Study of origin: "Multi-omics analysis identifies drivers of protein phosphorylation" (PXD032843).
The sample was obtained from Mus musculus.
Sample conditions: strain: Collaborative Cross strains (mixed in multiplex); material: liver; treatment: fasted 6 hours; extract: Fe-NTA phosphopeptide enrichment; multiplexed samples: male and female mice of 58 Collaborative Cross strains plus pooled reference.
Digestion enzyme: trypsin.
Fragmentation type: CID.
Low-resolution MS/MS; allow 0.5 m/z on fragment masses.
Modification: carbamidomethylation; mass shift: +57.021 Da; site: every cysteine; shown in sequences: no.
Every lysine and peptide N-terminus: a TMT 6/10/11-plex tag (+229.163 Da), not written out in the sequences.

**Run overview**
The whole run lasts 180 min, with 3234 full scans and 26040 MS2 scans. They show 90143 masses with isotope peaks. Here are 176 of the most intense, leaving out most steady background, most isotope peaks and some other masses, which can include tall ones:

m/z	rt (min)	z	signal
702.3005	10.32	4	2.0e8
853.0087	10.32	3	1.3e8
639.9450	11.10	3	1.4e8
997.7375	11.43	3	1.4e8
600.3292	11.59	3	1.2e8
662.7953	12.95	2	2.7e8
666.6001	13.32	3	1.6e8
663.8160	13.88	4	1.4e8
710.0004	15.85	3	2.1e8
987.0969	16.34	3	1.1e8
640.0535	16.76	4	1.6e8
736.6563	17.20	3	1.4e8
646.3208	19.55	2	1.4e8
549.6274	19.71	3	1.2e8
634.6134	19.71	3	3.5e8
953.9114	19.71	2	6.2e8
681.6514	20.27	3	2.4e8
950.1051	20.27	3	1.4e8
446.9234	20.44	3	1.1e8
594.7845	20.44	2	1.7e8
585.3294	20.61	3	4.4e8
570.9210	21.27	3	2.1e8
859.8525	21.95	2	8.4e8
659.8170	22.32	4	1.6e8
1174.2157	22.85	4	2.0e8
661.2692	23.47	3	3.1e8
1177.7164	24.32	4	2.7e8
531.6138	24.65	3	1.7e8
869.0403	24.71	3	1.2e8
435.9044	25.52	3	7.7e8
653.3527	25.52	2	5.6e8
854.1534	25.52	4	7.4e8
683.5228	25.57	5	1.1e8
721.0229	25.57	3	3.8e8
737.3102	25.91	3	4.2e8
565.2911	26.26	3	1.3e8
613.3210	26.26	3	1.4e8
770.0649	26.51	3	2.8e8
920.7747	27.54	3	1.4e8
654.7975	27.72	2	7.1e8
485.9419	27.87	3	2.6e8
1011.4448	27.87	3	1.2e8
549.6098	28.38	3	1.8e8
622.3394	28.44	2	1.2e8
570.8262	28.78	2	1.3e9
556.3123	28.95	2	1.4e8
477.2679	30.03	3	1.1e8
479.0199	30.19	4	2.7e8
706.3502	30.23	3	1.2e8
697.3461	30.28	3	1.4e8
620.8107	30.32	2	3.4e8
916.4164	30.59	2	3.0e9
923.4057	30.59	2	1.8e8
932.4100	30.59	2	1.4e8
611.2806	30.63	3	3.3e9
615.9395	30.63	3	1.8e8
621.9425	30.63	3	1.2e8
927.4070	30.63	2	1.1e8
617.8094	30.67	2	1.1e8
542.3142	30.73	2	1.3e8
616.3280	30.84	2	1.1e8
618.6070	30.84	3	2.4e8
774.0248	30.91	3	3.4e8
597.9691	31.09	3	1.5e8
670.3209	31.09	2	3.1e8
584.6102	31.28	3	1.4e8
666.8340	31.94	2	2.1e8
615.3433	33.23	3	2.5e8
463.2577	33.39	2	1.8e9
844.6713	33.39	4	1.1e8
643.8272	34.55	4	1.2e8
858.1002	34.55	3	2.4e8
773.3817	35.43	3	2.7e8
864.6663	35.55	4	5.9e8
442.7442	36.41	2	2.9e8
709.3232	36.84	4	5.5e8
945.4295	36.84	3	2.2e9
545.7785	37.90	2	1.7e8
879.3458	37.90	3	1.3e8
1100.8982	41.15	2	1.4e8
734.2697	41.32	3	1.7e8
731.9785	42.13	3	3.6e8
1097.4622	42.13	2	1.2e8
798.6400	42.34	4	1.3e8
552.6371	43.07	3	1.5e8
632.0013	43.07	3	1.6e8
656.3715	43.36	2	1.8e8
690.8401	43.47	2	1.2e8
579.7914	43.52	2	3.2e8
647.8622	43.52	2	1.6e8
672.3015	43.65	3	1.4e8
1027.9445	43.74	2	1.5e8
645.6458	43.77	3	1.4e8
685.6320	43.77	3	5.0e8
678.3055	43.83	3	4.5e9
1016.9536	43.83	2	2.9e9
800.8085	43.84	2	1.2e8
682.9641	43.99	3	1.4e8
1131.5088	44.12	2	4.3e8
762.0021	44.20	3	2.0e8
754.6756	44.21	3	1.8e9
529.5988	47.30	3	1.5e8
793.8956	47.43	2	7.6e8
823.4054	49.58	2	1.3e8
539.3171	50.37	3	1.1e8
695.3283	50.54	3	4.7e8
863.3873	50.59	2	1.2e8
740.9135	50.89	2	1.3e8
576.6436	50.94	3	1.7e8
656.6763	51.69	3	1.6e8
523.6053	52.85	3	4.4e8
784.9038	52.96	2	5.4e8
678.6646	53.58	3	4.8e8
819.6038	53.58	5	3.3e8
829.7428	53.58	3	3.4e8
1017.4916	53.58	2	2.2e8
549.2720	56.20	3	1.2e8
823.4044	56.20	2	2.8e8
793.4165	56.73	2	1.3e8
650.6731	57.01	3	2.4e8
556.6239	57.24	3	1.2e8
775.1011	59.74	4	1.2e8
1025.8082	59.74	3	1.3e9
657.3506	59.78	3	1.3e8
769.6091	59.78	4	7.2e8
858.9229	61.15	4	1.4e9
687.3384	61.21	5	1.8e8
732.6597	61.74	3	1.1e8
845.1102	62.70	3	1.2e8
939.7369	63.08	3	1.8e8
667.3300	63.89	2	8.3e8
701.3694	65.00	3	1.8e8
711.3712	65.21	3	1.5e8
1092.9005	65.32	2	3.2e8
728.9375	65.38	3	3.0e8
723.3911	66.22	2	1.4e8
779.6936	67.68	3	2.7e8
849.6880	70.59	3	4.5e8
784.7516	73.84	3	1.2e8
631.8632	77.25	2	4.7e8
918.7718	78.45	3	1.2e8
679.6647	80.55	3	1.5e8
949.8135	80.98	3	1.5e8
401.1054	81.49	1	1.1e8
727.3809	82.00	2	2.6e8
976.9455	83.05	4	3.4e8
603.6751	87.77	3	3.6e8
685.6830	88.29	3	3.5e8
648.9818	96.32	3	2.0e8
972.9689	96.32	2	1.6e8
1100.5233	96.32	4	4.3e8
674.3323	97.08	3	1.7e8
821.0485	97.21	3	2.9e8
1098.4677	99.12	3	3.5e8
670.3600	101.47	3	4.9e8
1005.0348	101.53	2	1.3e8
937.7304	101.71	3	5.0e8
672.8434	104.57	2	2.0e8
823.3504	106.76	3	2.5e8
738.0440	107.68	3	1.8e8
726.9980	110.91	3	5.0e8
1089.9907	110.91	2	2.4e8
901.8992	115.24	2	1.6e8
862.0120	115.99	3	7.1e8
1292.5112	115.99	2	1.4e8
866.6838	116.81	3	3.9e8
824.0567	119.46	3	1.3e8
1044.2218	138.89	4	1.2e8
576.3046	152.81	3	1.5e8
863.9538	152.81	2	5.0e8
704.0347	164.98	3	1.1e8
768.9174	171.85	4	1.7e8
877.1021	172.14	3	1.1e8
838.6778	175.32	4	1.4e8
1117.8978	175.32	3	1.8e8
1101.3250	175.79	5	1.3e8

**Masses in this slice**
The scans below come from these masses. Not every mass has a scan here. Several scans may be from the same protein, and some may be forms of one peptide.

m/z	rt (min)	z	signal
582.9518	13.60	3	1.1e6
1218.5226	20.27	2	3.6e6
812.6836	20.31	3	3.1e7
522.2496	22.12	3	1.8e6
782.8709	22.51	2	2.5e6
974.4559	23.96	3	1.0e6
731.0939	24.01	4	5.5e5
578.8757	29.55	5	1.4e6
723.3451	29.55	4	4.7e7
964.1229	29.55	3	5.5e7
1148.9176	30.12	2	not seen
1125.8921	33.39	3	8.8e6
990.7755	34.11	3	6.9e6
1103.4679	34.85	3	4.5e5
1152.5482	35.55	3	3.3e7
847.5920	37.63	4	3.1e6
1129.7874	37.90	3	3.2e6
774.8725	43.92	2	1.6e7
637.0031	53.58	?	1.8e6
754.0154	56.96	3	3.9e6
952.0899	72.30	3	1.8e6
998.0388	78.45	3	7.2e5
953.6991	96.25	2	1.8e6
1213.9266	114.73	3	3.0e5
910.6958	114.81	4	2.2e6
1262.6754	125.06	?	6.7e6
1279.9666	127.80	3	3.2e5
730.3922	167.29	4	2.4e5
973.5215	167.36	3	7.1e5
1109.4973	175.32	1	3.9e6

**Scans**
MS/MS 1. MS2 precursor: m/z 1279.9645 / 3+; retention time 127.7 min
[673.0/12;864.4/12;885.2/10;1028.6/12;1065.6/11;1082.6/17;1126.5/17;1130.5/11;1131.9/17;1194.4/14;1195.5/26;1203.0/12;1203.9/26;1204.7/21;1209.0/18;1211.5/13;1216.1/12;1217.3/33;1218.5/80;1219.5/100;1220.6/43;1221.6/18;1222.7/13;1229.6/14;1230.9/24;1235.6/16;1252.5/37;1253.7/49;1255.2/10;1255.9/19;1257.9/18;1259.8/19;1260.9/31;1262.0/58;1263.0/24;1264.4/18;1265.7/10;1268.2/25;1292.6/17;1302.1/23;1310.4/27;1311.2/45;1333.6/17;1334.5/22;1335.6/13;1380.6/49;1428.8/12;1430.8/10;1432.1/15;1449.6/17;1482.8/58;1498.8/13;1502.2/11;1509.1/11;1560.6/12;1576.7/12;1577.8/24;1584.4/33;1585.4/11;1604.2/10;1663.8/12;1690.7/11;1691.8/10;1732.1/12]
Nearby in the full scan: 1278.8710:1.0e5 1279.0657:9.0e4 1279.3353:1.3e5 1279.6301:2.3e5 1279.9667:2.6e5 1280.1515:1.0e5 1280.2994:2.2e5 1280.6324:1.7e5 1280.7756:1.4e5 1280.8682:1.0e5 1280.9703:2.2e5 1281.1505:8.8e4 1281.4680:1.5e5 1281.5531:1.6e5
Fragment assignments: none
Peptide: no peptide assigned

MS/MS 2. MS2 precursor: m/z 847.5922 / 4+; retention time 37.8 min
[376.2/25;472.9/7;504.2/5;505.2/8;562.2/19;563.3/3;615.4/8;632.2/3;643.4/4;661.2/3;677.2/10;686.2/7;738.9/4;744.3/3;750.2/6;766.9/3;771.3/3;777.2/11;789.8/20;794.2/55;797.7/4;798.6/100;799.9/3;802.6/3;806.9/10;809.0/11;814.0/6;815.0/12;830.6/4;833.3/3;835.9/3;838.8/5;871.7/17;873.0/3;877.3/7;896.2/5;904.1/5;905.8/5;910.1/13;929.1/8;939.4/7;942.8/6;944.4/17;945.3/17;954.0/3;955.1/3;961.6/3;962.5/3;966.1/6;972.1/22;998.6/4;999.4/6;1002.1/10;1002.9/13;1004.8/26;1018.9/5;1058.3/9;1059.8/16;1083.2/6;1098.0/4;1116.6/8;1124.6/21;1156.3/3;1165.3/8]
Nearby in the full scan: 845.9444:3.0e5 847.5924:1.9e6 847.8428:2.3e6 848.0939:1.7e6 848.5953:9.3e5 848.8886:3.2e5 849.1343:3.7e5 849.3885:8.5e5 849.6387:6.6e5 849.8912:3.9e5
Fragment assignments: 376.2 is y1 +K | 505.2 is y2 +E | 562.2 is y3 +G | 677.2 is y4 +D | 1165.3 is y17++ | 615.4 is b4 | 686.2 is b5 +A | 944.4 is b7 +EE | 1058.3 is b8 +N | 806.9 is b13++ | 871.7 is b14++ +E | 945.3 is b15++ +F | 1002.9 is b16++ +D | 1124.6 is b18++ +DE | 1059.8 is b17++ or y15++ | 1116.6 is y17-H3PO4++ or y16++ | 563.3 is y3 isotope
Peptide: GAQEAEENPDADREFDDES(+79.97)S(+79.97)EDGEK (99%)
Protein: Nuclear speckle splicing regulatory protein 1 (Nsrp1, Q5NCR9)

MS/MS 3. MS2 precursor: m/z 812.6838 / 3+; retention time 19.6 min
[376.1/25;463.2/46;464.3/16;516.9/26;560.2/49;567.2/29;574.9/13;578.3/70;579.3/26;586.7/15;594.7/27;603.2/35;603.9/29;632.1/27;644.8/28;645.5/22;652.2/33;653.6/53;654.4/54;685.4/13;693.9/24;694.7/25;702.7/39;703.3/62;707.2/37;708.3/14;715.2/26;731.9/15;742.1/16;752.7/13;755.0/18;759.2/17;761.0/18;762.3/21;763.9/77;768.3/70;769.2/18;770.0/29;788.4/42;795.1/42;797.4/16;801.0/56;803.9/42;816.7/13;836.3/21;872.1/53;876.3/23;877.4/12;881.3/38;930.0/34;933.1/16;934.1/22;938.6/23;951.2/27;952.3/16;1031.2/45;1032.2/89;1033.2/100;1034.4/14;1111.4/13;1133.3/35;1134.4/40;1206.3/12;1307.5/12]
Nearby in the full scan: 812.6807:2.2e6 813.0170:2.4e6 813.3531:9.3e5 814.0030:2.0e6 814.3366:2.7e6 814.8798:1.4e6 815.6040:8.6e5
Fragment assignments: 376.1 is y1 +K | 463.2 is y2 +S | 578.3 is y3 +D | 707.2 is y4 +E | 836.3 is y5 +E | 951.2 is y6 +D | 652.2 is y9++ +GS(+79.97)Q | 702.7 is y10++ +T | 752.7 is y11++ +V | 632.1 is b4 | 876.3 is b6 +ED | 1032.2 is b8 +GV | 1133.3 is b9 +T | 567.2 is b9++ | 801.0 is b13++ | 930.0 is b15++ +EE | 1031.2 is b17++ +DS | 574.9 is y8-H3PO4++ | 603.2 is y9-H3PO4++ | 731.9 is y12-H3PO4++ | 586.7 is b10-H2O++ | 816.7 is b14-H3PO4++ | 881.3 is b15-H3PO4++ | 938.6 is b16-H3PO4++ | 464.3 is y2 isotope | 579.3 is y3 isotope | 708.3 is y4 isotope | 877.4 is b6 isotope | 952.3 is y6 isotope
Peptide: SDAEEDGVTGS(+79.97)QDEEDSK (99%)
Protein: Calnexin (Canx, P35564)

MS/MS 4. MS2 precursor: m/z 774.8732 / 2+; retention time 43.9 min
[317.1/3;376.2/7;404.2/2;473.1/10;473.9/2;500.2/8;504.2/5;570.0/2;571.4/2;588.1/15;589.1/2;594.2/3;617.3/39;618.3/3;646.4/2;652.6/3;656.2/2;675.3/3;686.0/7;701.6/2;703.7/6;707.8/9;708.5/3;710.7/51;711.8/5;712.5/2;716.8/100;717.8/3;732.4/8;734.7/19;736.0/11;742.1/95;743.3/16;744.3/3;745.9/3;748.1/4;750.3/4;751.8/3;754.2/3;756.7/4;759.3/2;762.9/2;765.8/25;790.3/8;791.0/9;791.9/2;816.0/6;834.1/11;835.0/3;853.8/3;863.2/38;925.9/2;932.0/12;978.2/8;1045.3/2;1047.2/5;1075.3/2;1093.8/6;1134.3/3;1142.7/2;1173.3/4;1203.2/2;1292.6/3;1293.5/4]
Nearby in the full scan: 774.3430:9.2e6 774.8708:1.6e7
Fragment assignments: 504.2 is y2 +QK | 617.3 is y3 +L | 732.4 is y4 +D | 863.2 is y5 +M | 978.2 is y6 +D | 317.1 is b1 +S | 404.2 is b2 +S | 686.0 is b4 +S(+79.97)D | 932.0 is b6 +MD | 1045.3 is b7 +L | 1173.3 is b8 +Q | 1134.3 is y8-H3PO4 | 473.1 is b3-H3PO4 | 588.1 is b4-H3PO4 | 834.1 is b6-H3PO4 | 1075.3 is b8-H3PO4 | 765.8 is p-H2O++ | 473.9 is b3-H3PO4 isotope | 589.1 is b4-H3PO4 isotope | 618.3 is y3 isotope | 835.0 is b6-H3PO4 isotope
Peptide: SSS(+79.97)DMDLQK (85%); alternatively SS(+79.97)SDMDLQK (10%)
These differ only in where the modification sits.
Protein: SH3 domain-containing protein 19 (Sh3d19, Q91X43)

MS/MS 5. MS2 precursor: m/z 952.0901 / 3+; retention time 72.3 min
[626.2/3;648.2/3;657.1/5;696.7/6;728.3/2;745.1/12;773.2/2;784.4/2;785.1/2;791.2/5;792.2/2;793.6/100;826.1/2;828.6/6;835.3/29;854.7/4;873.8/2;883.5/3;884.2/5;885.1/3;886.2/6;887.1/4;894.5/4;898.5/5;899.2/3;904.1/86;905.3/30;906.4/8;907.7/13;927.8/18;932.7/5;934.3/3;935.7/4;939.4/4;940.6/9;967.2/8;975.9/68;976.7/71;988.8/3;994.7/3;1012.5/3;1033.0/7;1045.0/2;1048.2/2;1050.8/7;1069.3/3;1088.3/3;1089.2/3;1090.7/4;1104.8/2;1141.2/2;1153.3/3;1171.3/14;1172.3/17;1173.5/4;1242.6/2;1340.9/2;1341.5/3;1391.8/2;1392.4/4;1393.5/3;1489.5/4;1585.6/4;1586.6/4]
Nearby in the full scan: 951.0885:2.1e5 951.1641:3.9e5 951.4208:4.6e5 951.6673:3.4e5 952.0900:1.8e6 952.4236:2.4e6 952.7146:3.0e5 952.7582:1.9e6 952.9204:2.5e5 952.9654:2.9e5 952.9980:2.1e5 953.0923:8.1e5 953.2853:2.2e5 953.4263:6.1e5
Fragment assignments: 745.1 is y12++ | 1585.6 is y13 +P | 793.6 is y13++ | 927.8 is y15++ +ST(+79.97) | 975.9 is y16++ +P | 791.2 is b7 | 904.1 is b8 +L | 1088.3 is b10 +PS | 835.3 is y14-H3PO4++ | 773.2 is b7-H2O | 1171.3 is b11-H3PO4 | 1586.6 is y13 isotope
Peptide: SSGADGSLPST(+79.97)PPPPEEEEDDLYR (80%); alternatively SSGADGSLPS(+79.97)TPPPPEEEEDDLYR (10%)
These differ only in where the modification sits.
Protein: Induced myeloid leukemia cell differentiation protein Mcl-1 homolog (Mcl1, P97287)

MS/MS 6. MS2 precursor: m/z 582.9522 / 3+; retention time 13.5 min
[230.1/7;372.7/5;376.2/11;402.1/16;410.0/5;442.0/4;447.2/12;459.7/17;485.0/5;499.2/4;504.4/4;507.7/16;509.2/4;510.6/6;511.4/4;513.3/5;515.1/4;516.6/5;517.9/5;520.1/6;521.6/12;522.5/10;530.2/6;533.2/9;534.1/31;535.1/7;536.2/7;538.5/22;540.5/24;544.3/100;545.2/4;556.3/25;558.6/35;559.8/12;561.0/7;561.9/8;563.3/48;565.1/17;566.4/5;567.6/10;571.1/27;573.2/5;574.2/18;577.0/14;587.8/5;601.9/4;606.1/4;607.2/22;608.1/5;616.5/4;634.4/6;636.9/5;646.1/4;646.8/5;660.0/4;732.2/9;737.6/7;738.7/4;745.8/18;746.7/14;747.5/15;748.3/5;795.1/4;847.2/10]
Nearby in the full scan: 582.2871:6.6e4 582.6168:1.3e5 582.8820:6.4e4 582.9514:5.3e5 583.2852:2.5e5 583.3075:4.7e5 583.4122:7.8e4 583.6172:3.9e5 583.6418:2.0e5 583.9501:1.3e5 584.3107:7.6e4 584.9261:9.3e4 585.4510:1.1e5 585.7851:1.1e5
Fragment assignments: 376.2 is y1 +K | 447.2 is y2 +A | 607.2 is y3 +C | 459.7 is y6++ +SSH | 533.2 is y7++ +F | 571.1 is b7++ | 521.6 is b7-H3PO4++ | 601.9 is b8-H3PO4++ | 577.0 is p-H2O+++ | 608.1 is y3 isotope
Peptide: RES(+79.97)FSSHCAK (60%); alternatively RESFS(+79.97)SHCAK (25%); alternatively RESFSS(+79.97)HCAK (15%)
These differ only in where the modification sits.
Protein: SH3 domain-containing protein 19 (Sh3d19, Q91X43)

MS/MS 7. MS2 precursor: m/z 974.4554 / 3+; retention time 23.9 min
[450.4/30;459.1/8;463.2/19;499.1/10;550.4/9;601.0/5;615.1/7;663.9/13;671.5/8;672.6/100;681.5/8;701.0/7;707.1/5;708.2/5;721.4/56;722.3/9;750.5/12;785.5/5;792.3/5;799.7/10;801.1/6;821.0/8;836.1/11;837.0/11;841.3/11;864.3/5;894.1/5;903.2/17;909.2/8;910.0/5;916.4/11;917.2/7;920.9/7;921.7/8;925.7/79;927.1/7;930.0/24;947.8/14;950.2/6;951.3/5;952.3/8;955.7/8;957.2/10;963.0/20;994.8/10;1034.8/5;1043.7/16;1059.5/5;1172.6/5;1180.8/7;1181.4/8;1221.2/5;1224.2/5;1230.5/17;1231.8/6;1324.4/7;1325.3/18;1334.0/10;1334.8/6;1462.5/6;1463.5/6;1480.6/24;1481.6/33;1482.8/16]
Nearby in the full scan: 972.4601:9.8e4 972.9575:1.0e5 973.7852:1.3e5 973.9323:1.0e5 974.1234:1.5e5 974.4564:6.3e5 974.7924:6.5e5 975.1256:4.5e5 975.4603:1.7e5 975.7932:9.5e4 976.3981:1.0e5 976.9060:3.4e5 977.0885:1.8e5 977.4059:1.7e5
Against scan 3, the neutral mass is about 485.31 Da heavier. Recurring here: scan 3's y2, y4 and y5. Moved by the same mass, divided by the ion's charge: scan 3's b13++ to 1043.7 (b15++ here), b15++ to 1172.6 (b17++ here).
Fragment assignments: 463.2 is y2 +SK | 707.1 is y4 +ED | 836.1 is y5 +E | 1324.4 is y10 | 1480.6 is y12 +GV | 963.0 is y16++ | 499.1 is b4++ | 663.9 is b7++ +AEE | 721.4 is b8++ +D | 799.7 is b10++ +GV | 921.7 is b13++ +TGS | 1043.7 is b15++ +QD | 1172.6 is b17++ +EE | 1230.5 is b18++ +D | 864.3 is b3-H2O | 450.4 is b4-H3PO4++ | 550.4 is b6-H3PO4++ | 672.6 is b8-H3PO4++ | 1481.6 is b9-NH3 | 701.0 is b9-H3PO4++ | 750.5 is b10-H3PO4++ | 801.1 is b11-H3PO4++ | 994.8 is b15-H3PO4++ | 1059.5 is b16-H3PO4++ | 1181.4 is b18-H3PO4++ | 841.3 is b11-NH3++ or b11-H2O++ | 1482.8 is b9-NH3 isotope
Peptide: QKS(+79.97)DAEEDGVTGSQDEEDSK (99%)
Protein: Calnexin (Canx, P35564)

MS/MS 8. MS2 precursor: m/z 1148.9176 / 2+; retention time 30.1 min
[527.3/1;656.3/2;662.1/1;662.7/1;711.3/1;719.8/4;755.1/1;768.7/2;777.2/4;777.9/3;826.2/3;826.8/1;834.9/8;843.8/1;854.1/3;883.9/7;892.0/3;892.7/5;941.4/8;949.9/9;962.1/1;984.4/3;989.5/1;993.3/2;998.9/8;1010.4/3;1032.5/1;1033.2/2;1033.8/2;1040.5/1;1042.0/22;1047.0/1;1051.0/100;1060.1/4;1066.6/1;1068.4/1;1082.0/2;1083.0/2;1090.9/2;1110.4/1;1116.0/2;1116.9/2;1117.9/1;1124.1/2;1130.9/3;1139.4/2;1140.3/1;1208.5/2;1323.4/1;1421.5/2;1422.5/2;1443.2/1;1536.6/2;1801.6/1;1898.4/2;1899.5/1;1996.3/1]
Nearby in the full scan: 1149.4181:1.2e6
Fragment assignments: 656.3 is b4 | 854.1 is b6 +VV | 1010.4 is b7 +R | 1139.4 is b8 +E | 1421.5 is b10 +S(+79.97)D | 883.9 is b13++ +DDD | 777.9 is y7-H3PO4 | 1060.1 is y9-H3PO4 | 1898.4 is y16-H3PO4 | 1208.5 is b9-H3PO4 | 1323.4 is b10-H3PO4 | 719.8 is b11-H3PO4++ | 777.2 is b12-H3PO4++ | 834.9 is b13-H3PO4++ | 949.9 is b15-H3PO4++ or y16-H3PO4++ | 1140.3 is b8 isotope | 1422.5 is b10 isotope
Peptide: APEEVVRES(+79.97)DDDDDDS(+79.97)D (99%)
Protein: WD repeat-containing protein 55 (Wdr55, Q9CX97)

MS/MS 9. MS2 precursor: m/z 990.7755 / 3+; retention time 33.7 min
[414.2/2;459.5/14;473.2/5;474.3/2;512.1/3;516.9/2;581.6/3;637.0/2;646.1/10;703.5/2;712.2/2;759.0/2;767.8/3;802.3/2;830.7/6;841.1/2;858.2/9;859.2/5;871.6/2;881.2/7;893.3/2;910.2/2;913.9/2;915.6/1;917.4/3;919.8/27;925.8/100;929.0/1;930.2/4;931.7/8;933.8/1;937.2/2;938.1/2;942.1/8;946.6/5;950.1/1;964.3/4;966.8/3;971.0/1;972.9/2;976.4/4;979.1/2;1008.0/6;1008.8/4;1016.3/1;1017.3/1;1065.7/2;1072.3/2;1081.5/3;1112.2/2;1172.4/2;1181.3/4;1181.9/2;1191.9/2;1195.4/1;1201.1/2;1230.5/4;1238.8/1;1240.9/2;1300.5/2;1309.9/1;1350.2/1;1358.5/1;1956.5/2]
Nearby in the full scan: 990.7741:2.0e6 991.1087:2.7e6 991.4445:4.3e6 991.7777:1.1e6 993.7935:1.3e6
Fragment assignments: 473.2 is y2 +PK | 917.4 is y4 +SK | 459.5 is y4++ | 581.6 is y6++ +ED | 646.1 is y7++ +E | 1008.0 is y14++ | 1230.5 is y18++ | 512.1 is b2 +S(+79.97)D | 802.3 is y10-H3PO4++ | 881.2 is y12-H3PO4++ | 1081.5 is y16-H3PO4++ | 1181.3 is y18-H3PO4++ | 414.2 is b2-H3PO4 | 858.2 is b6-H3PO4 | 1172.4 is b10-H3PO4 | 474.3 is y2 isotope | 859.2 is b6-H3PO4 isotope
Peptide: S(+79.97)DAEEDGVTGS(+79.97)QDEEDSKPK (80%); alternatively S(+79.97)DAEEDGVT(+79.97)GSQDEEDSKPK (20%)
These differ only in where the modification sits.
Protein: Calnexin (Canx, P35564)

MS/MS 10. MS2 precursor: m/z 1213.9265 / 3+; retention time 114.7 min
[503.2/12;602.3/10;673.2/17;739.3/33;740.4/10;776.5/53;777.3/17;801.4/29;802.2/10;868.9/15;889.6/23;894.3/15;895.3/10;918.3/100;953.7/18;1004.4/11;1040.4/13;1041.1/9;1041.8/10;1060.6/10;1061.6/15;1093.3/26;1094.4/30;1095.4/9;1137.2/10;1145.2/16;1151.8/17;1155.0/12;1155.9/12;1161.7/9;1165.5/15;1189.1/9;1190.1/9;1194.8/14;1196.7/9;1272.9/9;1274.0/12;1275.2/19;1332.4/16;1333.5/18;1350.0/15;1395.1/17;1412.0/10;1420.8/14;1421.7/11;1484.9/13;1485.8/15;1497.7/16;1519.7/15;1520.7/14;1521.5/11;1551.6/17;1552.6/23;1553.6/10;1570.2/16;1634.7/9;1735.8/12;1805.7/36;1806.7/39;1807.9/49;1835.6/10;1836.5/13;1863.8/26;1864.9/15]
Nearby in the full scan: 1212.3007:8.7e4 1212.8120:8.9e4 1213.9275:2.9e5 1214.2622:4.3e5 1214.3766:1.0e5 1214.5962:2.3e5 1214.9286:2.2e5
Fragment assignments: 503.2 is y4 | 602.3 is y5 +V | 673.2 is y6 +A | 801.4 is y8 +GA | 1040.4 is y11 +PAA | 1551.6 is y15 | 776.5 is y15++ | 889.6 is y17++ +PE | 918.3 is y18++ +G | 953.7 is y19++ +A | 1004.4 is y20++ +T | 1061.6 is y21++ +D | 1155.0 is y23++ +SV | 1190.1 is y24++ +A | 1274.0 is y26++ +PA | 739.3 is b5 | 1332.4 is b11 | 1805.7 is b16 | 1137.2 is b21++ | 1519.7 is b29++ | 868.9 is y18-H3PO4++ | 1093.3 is b8 or b20++ | 740.4 is b5 isotope | 802.2 is y8 isotope | 1806.7 is b16 isotope
Peptide: PVLAEPQEPAASVDTAGPEPSCS(+79.97)PAAGAAVLSQR (85%); alternatively PVLAEPQEPAASVDTAGPEPS(+79.97)CSPAAGAAVLSQR (5%)
These differ only in where the modification sits.
Protein: Zinc finger CCHC domain-containing protein 8 (Zcchc8, Q9CYA6)

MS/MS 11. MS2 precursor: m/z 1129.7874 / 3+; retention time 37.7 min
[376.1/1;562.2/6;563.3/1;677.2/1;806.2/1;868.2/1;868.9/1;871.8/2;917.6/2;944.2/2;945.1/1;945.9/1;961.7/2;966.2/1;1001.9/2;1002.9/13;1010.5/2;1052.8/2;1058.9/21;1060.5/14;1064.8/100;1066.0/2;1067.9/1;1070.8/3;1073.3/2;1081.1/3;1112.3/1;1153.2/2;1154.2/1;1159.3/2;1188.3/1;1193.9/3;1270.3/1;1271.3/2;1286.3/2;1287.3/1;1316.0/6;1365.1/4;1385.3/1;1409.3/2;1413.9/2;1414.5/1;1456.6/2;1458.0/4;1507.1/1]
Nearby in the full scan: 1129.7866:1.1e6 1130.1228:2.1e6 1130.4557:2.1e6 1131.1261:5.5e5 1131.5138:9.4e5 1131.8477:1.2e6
The same neutral mass as scan 2, in a different charge state and at about the same time. Shared peaks include scan 2's b14++, b16++ and y3.
Fragment assignments: 562.2 is y3 +GEK | 1058.9 is y15++ | 871.8 is b14++ | 1002.9 is b16++ +FD | 1413.9 is b22++ | 1001.9 is y24-H3PO4+++ | 1458.0 is b24-H3PO4++ | 563.3 is y3 isotope
Peptide: GAQEAEENPDADREFDDES(+79.97)S(+79.97)EDGEK (99%)
Protein: Nuclear speckle splicing regulatory protein 1 (Nsrp1, Q5NCR9)

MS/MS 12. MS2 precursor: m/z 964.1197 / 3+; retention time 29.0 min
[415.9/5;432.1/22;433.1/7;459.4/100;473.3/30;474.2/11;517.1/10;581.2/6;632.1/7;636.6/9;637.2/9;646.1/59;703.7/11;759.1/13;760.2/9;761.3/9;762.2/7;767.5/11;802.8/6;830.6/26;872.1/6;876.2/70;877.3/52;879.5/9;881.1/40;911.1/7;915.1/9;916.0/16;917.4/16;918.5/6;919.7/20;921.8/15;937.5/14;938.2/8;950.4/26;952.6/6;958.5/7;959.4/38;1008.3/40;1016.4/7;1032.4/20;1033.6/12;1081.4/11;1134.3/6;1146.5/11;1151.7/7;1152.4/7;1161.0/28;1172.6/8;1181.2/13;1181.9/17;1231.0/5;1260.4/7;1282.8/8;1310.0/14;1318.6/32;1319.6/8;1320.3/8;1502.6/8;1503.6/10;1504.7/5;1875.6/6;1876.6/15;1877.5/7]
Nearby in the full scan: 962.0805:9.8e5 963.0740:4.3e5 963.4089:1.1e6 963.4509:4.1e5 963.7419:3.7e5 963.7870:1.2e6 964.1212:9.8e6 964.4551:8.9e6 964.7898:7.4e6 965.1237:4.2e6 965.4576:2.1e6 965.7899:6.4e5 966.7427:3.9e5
Relative to scan 3, this peptide measures about 454.31 Da heavier. Shared peaks include that scan's b4 and b6. Shifted by that mass, divided by the ion's charge: that scan's y1 to 830.6 (y3 here), y2 to 917.4 (y4 here), y9++ to 879.5 (y11++ here).
Fragment assignments: 473.3 is y2 +PK | 830.6 is y3 +K | 415.9 is y3++ | 917.4 is y4 +S | 459.4 is y4++ | 646.1 is y7++ +EED | 703.7 is y8++ +D | 767.5 is y9++ +Q | 879.5 is y11++ +GS(+79.97) | 1008.3 is y14++ +GVT | 432.1 is b2 +SD | 632.1 is b4 +AE | 876.2 is b6 +ED | 959.4 is y14-H3PO4++ | 1016.4 is y15-H3PO4++ | 1081.4 is y16-H3PO4++ | 1181.2 is y18-H3PO4++ | 1502.6 is b13-H3PO4 | 1875.6 is b16-H3PO4 | 938.2 is b16-H3PO4++ | 517.1 is y5++ or b8++ | 881.1 is y12-H3PO4++ or b15-H3PO4++ | 1032.4 is b8 or y5 | 433.1 is b2 isotope | 474.2 is y2 isotope | 918.5 is y4 isotope
Peptide: SDAEEDGVTGS(+79.97)QDEEDSKPK (85%); alternatively SDAEEDGVT(+79.97)GSQDEEDSKPK (15%)
These differ only in where the modification sits.
Protein: Calnexin (Canx, P35564)

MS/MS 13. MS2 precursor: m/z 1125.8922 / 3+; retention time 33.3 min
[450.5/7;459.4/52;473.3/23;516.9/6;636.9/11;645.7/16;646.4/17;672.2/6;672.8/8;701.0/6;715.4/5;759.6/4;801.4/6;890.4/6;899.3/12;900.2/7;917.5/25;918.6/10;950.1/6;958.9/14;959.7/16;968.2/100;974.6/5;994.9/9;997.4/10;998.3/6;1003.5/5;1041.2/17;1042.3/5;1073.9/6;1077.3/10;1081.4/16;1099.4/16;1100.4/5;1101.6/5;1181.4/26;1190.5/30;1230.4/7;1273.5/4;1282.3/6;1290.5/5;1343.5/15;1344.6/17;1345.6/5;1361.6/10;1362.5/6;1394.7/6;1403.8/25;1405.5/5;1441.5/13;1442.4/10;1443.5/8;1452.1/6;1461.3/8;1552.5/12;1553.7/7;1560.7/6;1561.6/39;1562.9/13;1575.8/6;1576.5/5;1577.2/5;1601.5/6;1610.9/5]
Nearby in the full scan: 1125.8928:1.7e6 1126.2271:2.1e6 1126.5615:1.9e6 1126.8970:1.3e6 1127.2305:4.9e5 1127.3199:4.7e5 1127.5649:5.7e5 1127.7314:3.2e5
Against scan 7, this peptide measures about 454.31 Da heavier. Moved by the same mass, divided by the ion's charge: that scan's y2 to 917.5 (y4 here), y5 to 1290.5 (y7 here), y16++ to 1190.5 (y18++ here).
Fragment assignments: 473.3 is y2 +PK | 917.5 is y4 +SK | 459.4 is y4++ | 516.9 is y5++ +D | 1290.5 is y7 +EE | 1405.5 is y8 +D | 968.2 is y14++ | 1190.5 is y18++ | 715.4 is b2 +QK | 997.4 is b4 +S(+79.97)D | 1441.5 is b8 | 958.9 is y14-H2O++ | 1282.3 is y20-H3PO4++ | 450.5 is b4-H3PO4++ | 1343.5 is b8-H3PO4 | 672.8 is b8-H3PO4++ | 701.0 is b9-H3PO4++ | 645.7 is y14+++ or y7++ | 899.3 is b4-H3PO4 or y4-H2O | 994.9 is b15-H3PO4++ or b21-H2O+++ | 1081.4 is y16-NH3++ or y16-H2O++ | 1099.4 is b6-H3PO4 or b16-NH3++ | 918.6 is y4 isotope | 998.3 is b4 isotope | 1442.4 is b8 isotope
Peptide: QKS(+79.97)DAEEDGVTGSQDEEDSKPK (70%); alternatively QKSDAEEDGVTGSQDEEDS(+79.97)KPK (15%); alternatively QKSDAEEDGVTGS(+79.97)QDEEDSKPK (10%)
These differ only in where the modification sits.
Protein: Calnexin (Canx, P35564)

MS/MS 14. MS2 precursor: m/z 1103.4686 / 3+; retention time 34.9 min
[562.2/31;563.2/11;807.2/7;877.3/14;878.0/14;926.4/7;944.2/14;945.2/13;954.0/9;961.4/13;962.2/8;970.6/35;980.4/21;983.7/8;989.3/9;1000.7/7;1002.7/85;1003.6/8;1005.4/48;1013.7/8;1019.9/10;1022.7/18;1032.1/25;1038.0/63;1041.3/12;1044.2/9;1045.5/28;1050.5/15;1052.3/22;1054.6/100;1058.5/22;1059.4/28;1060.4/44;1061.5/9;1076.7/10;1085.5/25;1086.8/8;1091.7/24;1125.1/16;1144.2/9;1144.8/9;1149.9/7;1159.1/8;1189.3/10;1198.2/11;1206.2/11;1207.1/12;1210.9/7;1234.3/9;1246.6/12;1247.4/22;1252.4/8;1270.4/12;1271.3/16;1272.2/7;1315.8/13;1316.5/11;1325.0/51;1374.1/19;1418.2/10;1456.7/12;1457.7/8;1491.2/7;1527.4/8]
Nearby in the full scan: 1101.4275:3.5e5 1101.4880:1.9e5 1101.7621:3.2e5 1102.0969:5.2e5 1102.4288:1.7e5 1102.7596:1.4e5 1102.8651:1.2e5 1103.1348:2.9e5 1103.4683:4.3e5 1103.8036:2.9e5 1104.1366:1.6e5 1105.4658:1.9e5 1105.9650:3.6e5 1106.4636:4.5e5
Fragment assignments: 562.2 is y3 +GEK | 1060.4 is y7 | 1189.3 is y8 +E | 983.7 is y14++ | 1019.9 is y15++ +A | 1247.4 is y19++ | 944.2 is b7 | 1058.5 is b8 +N | 1270.4 is b10 +PD | 1456.7 is b12 +AD | 807.2 is b13++ +R | 1002.7 is b16++ +EFD | 877.3 is y13-H3PO4++ | 970.6 is y15-H3PO4++ | 1198.2 is y19-H3PO4++ | 1041.3 is b8-NH3 | 1252.4 is b10-H2O | 1159.1 is b19-H2O++ | 1076.7 is y16++ or y17-H3PO4++ | 563.2 is y3 isotope | 1061.5 is y7 isotope | 1457.7 is b12 isotope
Peptide: GAQEAEENPDADREFDDESS(+79.97)EDGEK isolated at M+1 (40%); alternatively GAQEAEENPDADREFDDES(+79.97)SEDGEK isolated at M+1 (30%); alternatively GAQEAEEN(+0.98)PDADREFDDES(+79.97)SEDGEK (25%)
Protein: Nuclear speckle splicing regulatory protein 1 (Nsrp1, Q5NCR9)

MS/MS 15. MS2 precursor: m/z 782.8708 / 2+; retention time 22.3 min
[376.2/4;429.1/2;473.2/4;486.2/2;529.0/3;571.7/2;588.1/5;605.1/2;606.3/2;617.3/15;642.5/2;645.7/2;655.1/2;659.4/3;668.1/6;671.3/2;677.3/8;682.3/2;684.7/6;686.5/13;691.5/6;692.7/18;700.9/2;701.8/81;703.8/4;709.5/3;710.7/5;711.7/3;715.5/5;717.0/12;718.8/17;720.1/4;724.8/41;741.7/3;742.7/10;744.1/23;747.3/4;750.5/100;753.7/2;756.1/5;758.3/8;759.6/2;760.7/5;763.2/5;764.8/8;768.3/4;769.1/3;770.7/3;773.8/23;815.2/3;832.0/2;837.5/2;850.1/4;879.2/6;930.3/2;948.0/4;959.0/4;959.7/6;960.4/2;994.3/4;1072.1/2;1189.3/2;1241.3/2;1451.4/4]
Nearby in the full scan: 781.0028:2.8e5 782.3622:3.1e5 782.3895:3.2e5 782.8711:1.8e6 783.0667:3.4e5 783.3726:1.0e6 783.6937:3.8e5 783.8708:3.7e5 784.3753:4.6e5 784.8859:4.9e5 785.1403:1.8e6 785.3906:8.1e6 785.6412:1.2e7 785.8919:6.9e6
Fragment assignments: 376.2 is y1 +K | 617.3 is y3 +LQ | 994.3 is y6 +DM(+15.99)D | 1189.3 is b8 | 486.2 is y2-H2O | 473.2 is b3-H3PO4 | 588.1 is b4-H3PO4 | 668.1 is b4-H2O | 815.2 is b5-H2O | 850.1 is b6-H3PO4 | 930.3 is b6-H2O | 773.8 is p-H2O++
Peptide: S(+79.97)SSDM(+15.99)DLQK (35%); alternatively SS(+79.97)SDM(+15.99)DLQK (35%); alternatively SSS(+79.97)DM(+15.99)DLQK (15%)
These differ only in where the modification sits.
Protein: SH3 domain-containing protein 19 (Sh3d19, Q91X43)

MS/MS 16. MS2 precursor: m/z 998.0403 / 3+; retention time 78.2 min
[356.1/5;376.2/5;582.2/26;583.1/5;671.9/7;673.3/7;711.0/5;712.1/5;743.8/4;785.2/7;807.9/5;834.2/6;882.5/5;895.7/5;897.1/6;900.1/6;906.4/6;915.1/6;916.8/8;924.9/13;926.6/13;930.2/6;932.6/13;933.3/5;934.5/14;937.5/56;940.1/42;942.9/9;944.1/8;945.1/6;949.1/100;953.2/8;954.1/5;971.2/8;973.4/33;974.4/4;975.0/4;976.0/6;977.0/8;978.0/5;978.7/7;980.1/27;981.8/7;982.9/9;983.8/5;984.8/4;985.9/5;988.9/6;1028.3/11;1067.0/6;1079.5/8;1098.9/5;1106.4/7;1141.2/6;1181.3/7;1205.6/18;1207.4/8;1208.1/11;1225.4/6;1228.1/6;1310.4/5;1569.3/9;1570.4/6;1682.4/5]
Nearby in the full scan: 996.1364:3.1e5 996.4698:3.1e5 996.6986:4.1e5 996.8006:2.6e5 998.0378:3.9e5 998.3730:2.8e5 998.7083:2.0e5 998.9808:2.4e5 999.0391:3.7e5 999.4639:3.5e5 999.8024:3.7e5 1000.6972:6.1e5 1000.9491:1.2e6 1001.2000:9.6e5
Fragment assignments: 582.2 is y4 | 356.1 is y5++ +E | 937.5 is y7 +PE | 1181.3 is y9 +DE | 1310.4 is y10 +E | 834.2 is y13++ +DEL | 949.1 is y15++ +DN | 1569.3 is b10 | 785.2 is b10++ | 1682.4 is b11 +L | 906.4 is b12++ +E | 1028.3 is b14++ or b15-H3PO4++ | 1205.6 is b18-H3PO4++ or b17++ | 583.1 is y4 isotope | 1570.4 is b10 isotope
Peptide: DCNES(+79.97)T(+79.97)DNDELEDEPEEPFYR (90%)
Protein: Zinc finger and BTB domain-containing protein 1 (Zbtb1, Q91VL9)

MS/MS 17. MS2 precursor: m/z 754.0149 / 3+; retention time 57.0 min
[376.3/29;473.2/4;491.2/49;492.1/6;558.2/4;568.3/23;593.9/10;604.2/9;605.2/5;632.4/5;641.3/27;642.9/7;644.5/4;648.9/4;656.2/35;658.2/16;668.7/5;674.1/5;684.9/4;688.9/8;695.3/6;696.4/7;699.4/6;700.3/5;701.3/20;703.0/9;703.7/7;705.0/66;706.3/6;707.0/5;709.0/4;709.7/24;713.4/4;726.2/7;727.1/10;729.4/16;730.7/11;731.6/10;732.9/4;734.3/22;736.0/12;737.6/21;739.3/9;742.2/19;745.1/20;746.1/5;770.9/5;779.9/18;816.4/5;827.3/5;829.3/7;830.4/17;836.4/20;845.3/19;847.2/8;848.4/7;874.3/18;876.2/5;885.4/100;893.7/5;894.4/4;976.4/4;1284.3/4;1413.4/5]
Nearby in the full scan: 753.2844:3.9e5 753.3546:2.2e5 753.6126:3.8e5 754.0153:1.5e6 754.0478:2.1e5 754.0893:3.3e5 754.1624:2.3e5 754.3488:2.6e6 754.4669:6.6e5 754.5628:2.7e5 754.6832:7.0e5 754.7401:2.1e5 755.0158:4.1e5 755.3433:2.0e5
Fragment assignments: 376.3 is y1 +K | 491.2 is y2 +D | 604.2 is y3 +L | 847.2 is y5 +EN | 976.4 is y6 +E | 632.4 is b4 | 745.1 is b5 +L | 874.3 is b6 +E | 1284.3 is b10 | 642.9 is b10++ | 1413.4 is b11 +E | 885.4 is b14++ +ENL | 473.2 is y2-H2O | 701.3 is y4-NH3 | 830.4 is y5-NH3 | 656.2 is y9-H2O++ | 816.4 is y13-H3PO4++ | 558.2 is b9-H3PO4++ | 593.9 is b10-H3PO4++ | 658.2 is b11-H3PO4++ | 779.9 is b13-H3PO4++ | 836.4 is b14-H3PO4++ | 492.1 is y2 isotope | 605.2 is y3 isotope | 746.1 is b5 isotope
Peptide: DGETLEGS(+79.97)DAEENLDK (99%)
Protein: Chromodomain-helicase-DNA-binding protein 7 (Chd7, A2AJK6)

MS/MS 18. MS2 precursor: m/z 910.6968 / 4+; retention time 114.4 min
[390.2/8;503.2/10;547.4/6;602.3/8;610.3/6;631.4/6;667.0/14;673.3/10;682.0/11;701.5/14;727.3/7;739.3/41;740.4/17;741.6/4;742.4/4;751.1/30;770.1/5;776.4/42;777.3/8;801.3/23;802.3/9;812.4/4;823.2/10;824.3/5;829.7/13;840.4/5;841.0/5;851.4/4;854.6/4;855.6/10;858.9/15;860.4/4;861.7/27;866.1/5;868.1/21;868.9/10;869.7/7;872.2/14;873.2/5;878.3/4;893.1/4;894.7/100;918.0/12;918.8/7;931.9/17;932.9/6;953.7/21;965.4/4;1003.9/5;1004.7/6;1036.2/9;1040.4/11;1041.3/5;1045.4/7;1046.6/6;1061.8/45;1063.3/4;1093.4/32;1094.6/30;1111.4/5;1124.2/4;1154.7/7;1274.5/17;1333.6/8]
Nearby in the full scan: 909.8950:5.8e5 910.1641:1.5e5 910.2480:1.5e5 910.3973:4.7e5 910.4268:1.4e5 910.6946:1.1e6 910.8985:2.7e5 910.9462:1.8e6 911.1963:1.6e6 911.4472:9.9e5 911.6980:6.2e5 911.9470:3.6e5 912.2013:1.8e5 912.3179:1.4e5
The same neutral mass as scan 10, at another charge and at about the same time. The peaks in common include that scan's y8, y11, y15++, y18++, y19++, y20++, y21++ and y26++.
Fragment assignments: 390.2 is y3 +SQR | 503.2 is y4 +L | 602.3 is y5 +V | 673.3 is y6 +A | 801.3 is y8 +GA | 872.2 is y9 +A | 1040.4 is y11 +PA | 776.4 is y15++ | 918.0 is y18++ +GPE | 953.7 is y19++ +A | 1003.9 is y20++ +T | 1061.8 is y21++ +D | 1274.5 is y26++ | 610.3 is b4 | 739.3 is b5 +E | 931.9 is b17++ | 840.4 is y17-H3PO4++ | 1093.4 is b20++ or b8 | 740.4 is b5 isotope | 802.3 is y8 isotope | 873.2 is y9 isotope | 1041.3 is y11 isotope
Peptide: PVLAEPQEPAASVDTAGPEPSCS(+79.97)PAAGAAVLSQR (90%); alternatively PVLAEPQEPAASVDTAGPEPS(+79.97)CSPAAGAAVLSQR (10%)
These differ only in where the modification sits.
Protein: Zinc finger CCHC domain-containing protein 8 (Zcchc8, Q9CYA6)

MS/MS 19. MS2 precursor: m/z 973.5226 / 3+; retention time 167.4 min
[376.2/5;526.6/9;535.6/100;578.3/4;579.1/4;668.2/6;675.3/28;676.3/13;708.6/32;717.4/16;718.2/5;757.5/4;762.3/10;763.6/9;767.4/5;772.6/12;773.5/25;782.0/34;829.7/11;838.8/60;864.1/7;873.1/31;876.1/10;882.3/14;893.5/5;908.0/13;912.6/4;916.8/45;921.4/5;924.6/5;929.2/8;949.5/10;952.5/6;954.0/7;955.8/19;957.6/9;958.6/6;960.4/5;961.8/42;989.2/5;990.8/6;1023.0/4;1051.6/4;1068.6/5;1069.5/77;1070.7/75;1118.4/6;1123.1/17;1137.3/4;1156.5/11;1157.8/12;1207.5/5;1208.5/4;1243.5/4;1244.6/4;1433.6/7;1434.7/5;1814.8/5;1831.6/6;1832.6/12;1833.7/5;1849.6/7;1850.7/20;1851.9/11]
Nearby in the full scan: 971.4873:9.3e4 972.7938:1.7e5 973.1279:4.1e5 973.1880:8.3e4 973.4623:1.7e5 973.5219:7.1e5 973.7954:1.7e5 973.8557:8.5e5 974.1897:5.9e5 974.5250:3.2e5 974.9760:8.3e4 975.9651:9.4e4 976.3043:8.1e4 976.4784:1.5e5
Fragment assignments: 376.2 is y1 +K | 578.3 is y3 +TT | 675.3 is y4 +P | 762.3 is y5 +S | 1069.5 is y8 +PPL | 535.6 is y8++ | 1156.5 is y9 +S | 1243.5 is y10 +S | 989.2 is b7 | 1118.4 is b8 +E | 1433.6 is b11 +DTV | 717.4 is b11++ | 782.0 is b12++ +E | 838.8 is b13++ +L | 882.3 is b14++ +S | 1849.6 is b15 +S | 1123.1 is b19++ | 1051.6 is y8-H2O | 708.6 is b11-H2O++ | 772.6 is b12-H2O++ | 873.1 is b14-H2O++ | 916.8 is b15-H2O++ | 829.7 is b13-H2O++ or b13-NH3++ | 876.1 is b6 or b15-H3PO4++ | 676.3 is y4 isotope | 1434.7 is b11 isotope
Peptide: TPS(+79.97)PLALEDTVELSSPPLSPTTK (70%); alternatively T(+79.97)PSPLALEDTVELSSPPLSPTTK (30%)
These differ only in where the modification sits.
Protein: Lymphocyte-specific protein 1 (Lsp1, P19973)

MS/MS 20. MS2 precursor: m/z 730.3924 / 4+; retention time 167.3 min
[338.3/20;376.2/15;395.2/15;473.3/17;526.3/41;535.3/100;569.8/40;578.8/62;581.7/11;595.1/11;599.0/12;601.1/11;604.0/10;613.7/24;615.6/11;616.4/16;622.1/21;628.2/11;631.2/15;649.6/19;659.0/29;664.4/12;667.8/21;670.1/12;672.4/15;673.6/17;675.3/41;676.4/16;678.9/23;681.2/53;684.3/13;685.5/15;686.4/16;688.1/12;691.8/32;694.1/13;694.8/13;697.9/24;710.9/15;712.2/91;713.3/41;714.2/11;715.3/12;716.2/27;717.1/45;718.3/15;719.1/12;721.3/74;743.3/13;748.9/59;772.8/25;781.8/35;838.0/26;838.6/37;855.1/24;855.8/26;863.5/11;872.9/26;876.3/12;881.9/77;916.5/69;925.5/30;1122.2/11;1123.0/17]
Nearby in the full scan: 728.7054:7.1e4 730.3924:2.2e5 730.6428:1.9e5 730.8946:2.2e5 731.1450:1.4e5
Fragment assignments: 376.2 is y1 +K | 675.3 is y4 +PTT | 535.3 is y8++ | 678.9 is y11++ +LSS | 595.1 is b3 +TPS(+79.97) | 781.8 is b12++ | 838.6 is b13++ +L | 881.9 is b14++ +S | 925.5 is b15++ +S | 916.5 is b15-H2O++ | 1122.2 is b20-H3PO4++ | 876.3 is b6 or b15-H3PO4++ | 676.4 is y4 isotope
Peptide: TPS(+79.97)PLALEDTVELSSPPLSPTTK (70%); alternatively T(+79.97)PSPLALEDTVELSSPPLSPTTK (20%)
These differ only in where the modification sits.
Protein: Lymphocyte-specific protein 1 (Lsp1, P19973)

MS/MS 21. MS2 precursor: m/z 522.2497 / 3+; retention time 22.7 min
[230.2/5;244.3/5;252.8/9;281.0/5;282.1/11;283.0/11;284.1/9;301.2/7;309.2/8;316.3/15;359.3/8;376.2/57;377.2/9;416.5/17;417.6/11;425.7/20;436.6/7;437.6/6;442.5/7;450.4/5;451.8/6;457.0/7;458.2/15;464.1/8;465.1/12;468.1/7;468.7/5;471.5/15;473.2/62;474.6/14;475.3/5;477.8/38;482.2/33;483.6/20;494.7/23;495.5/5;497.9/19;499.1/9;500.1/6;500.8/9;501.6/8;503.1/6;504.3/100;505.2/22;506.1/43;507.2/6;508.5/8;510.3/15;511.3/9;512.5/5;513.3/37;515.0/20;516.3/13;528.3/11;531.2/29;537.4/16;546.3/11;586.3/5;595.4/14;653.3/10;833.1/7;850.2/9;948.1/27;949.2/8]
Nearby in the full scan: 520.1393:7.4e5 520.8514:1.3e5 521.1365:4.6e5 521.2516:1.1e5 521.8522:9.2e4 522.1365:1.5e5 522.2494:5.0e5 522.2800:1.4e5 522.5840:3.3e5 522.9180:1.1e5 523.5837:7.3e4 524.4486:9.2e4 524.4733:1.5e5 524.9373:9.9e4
Fragment assignments: 376.2 is y1 +K | 504.3 is y2 +Q | 252.8 is y2++ | 309.2 is y3++ +L | 497.9 is y6++ +DM(+15.99)D | 833.1 is b5 | 948.1 is b6 +D | 474.6 is b6++ | 531.2 is b7++ +L | 595.4 is b8++ +Q | 359.3 is y1-NH3 | 473.2 is b3-H3PO4 | 425.7 is b6-H3PO4++ | 482.2 is b7-H3PO4++ | 546.3 is b8-H3PO4++ | 586.3 is b8-H2O++ | 516.3 is p-H2O+++ | 377.2 is y1 isotope | 505.2 is y2 isotope | 949.2 is b6 isotope
Peptide: SS(+79.97)SDM(+15.99)DLQK (40%); alternatively S(+79.97)SSDM(+15.99)DLQK (35%); alternatively SSS(+79.97)DM(+15.99)DLQK (25%)
These differ only in where the modification sits.
Protein: SH3 domain-containing protein 19 (Sh3d19, Q91X43)

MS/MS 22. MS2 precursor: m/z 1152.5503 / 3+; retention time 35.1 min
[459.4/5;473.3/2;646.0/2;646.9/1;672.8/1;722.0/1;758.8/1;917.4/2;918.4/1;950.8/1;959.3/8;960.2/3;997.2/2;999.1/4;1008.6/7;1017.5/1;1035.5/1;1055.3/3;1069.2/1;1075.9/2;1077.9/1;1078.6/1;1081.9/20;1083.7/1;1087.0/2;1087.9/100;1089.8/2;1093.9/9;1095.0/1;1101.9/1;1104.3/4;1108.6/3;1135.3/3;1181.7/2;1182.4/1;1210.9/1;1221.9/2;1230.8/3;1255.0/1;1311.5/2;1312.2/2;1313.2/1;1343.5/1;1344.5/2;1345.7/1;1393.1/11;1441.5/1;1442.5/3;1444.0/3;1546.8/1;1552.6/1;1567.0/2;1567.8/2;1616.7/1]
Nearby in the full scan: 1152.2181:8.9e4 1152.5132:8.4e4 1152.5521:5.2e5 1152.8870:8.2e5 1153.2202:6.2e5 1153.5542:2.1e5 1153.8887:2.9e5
Fragment assignments: 917.4 is y4 | 459.4 is y4++ | 646.0 is y7++ +EED | 959.3 is y14-H3PO4++ | 999.1 is y14-H2O++ | 918.4 is y4 isotope
Peptide: QKS(+79.97)DAEEDGVTGS(+79.97)QDEEDSKPK (35%); alternatively QKS(+79.97)DAEEDGVT(+79.97)GSQDEEDSKPK (30%); alternatively QKSDAEEDGVT(+79.97)GS(+79.97)QDEEDSKPK (10%); alternatively QKSDAEEDGVTGS(+79.97)QDEEDS(+79.97)KPK (5%)
These differ only in where the modification sits.
Protein: Calnexin (Canx, P35564)

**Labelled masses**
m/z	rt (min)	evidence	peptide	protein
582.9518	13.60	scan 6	RES(+79.97)FSSHCAK (site uncertain)	Sh3d19
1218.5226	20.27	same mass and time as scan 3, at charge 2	SDAEEDGVTGS(+79.97)QDEEDSK	Canx
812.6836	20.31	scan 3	SDAEEDGVTGS(+79.97)QDEEDSK	Canx
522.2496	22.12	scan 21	SS(+79.97)SDM(+15.99)DLQK (site uncertain)	Sh3d19
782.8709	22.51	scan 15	S(+79.97)SSDM(+15.99)DLQK (site uncertain)	Sh3d19
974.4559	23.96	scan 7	QKS(+79.97)DAEEDGVTGSQDEEDSK	Canx
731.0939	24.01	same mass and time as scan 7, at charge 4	QKS(+79.97)DAEEDGVTGSQDEEDSK	Canx
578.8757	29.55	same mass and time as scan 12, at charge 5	SDAEEDGVTGS(+79.97)QDEEDSKPK (site uncertain)	Canx
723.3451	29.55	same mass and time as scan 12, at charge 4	SDAEEDGVTGS(+79.97)QDEEDSKPK (site uncertain)	Canx
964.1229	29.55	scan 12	SDAEEDGVTGS(+79.97)QDEEDSKPK (site uncertain)	Canx
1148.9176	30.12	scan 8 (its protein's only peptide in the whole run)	APEEVVRES(+79.97)DDDDDDS(+79.97)D	Wdr55 (rests on one peptide)
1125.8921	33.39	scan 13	QKS(+79.97)DAEEDGVTGSQDEEDSKPK (site uncertain)	Canx
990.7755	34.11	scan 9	S(+79.97)DAEEDGVTGS(+79.97)QDEEDSKPK (site uncertain)	Canx
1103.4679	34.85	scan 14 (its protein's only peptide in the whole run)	GAQEAEENPDADREFDDESS(+79.97)EDGEK isolated at M+1 (modification uncertain)	Nsrp1 (rests on one peptide)
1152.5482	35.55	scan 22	QKS(+79.97)DAEEDGVTGS(+79.97)QDEEDSKPK (site uncertain)	Canx
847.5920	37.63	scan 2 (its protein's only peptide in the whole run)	GAQEAEENPDADREFDDES(+79.97)S(+79.97)EDGEK	Nsrp1 (rests on one peptide)
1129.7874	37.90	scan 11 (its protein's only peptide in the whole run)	GAQEAEENPDADREFDDES(+79.97)S(+79.97)EDGEK	Nsrp1 (rests on one peptide)
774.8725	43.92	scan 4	SSS(+79.97)DMDLQK (site uncertain)	Sh3d19
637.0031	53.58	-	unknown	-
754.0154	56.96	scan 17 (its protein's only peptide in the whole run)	DGETLEGS(+79.97)DAEENLDK	Chd7 (rests on one peptide)
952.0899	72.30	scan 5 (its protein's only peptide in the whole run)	SSGADGSLPST(+79.97)PPPPEEEEDDLYR (site uncertain)	Mcl1 (rests on one peptide)
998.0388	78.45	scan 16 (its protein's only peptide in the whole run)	DCNES(+79.97)T(+79.97)DNDELEDEPEEPFYR	Zbtb1 (rests on one peptide)
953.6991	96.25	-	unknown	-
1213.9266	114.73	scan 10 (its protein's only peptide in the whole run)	PVLAEPQEPAASVDTAGPEPSCS(+79.97)PAAGAAVLSQR (site uncertain)	Zcchc8 (rests on one peptide)
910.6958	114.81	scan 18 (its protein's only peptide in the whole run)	PVLAEPQEPAASVDTAGPEPSCS(+79.97)PAAGAAVLSQR (site uncertain)	Zcchc8 (rests on one peptide)
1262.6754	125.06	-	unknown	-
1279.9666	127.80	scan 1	unknown	-
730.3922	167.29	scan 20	TPS(+79.97)PLALEDTVELSSPPLSPTTK (site uncertain)	Lsp1
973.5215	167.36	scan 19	TPS(+79.97)PLALEDTVELSSPPLSPTTK (site uncertain)	Lsp1
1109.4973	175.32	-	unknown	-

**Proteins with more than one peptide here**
- Scans 3, 7, 9, 12, 13 and 22: 4 peptides of Calnexin (Canx, P35564). These scans cover residues 551-572 of its 591 residues.
- Scans 4, 6, 15 and 21: 2 peptides of SH3 domain-containing protein 19 (Sh3d19, Q91X43). These scans cover residues 366-374 and 562-571 of its 789 residues.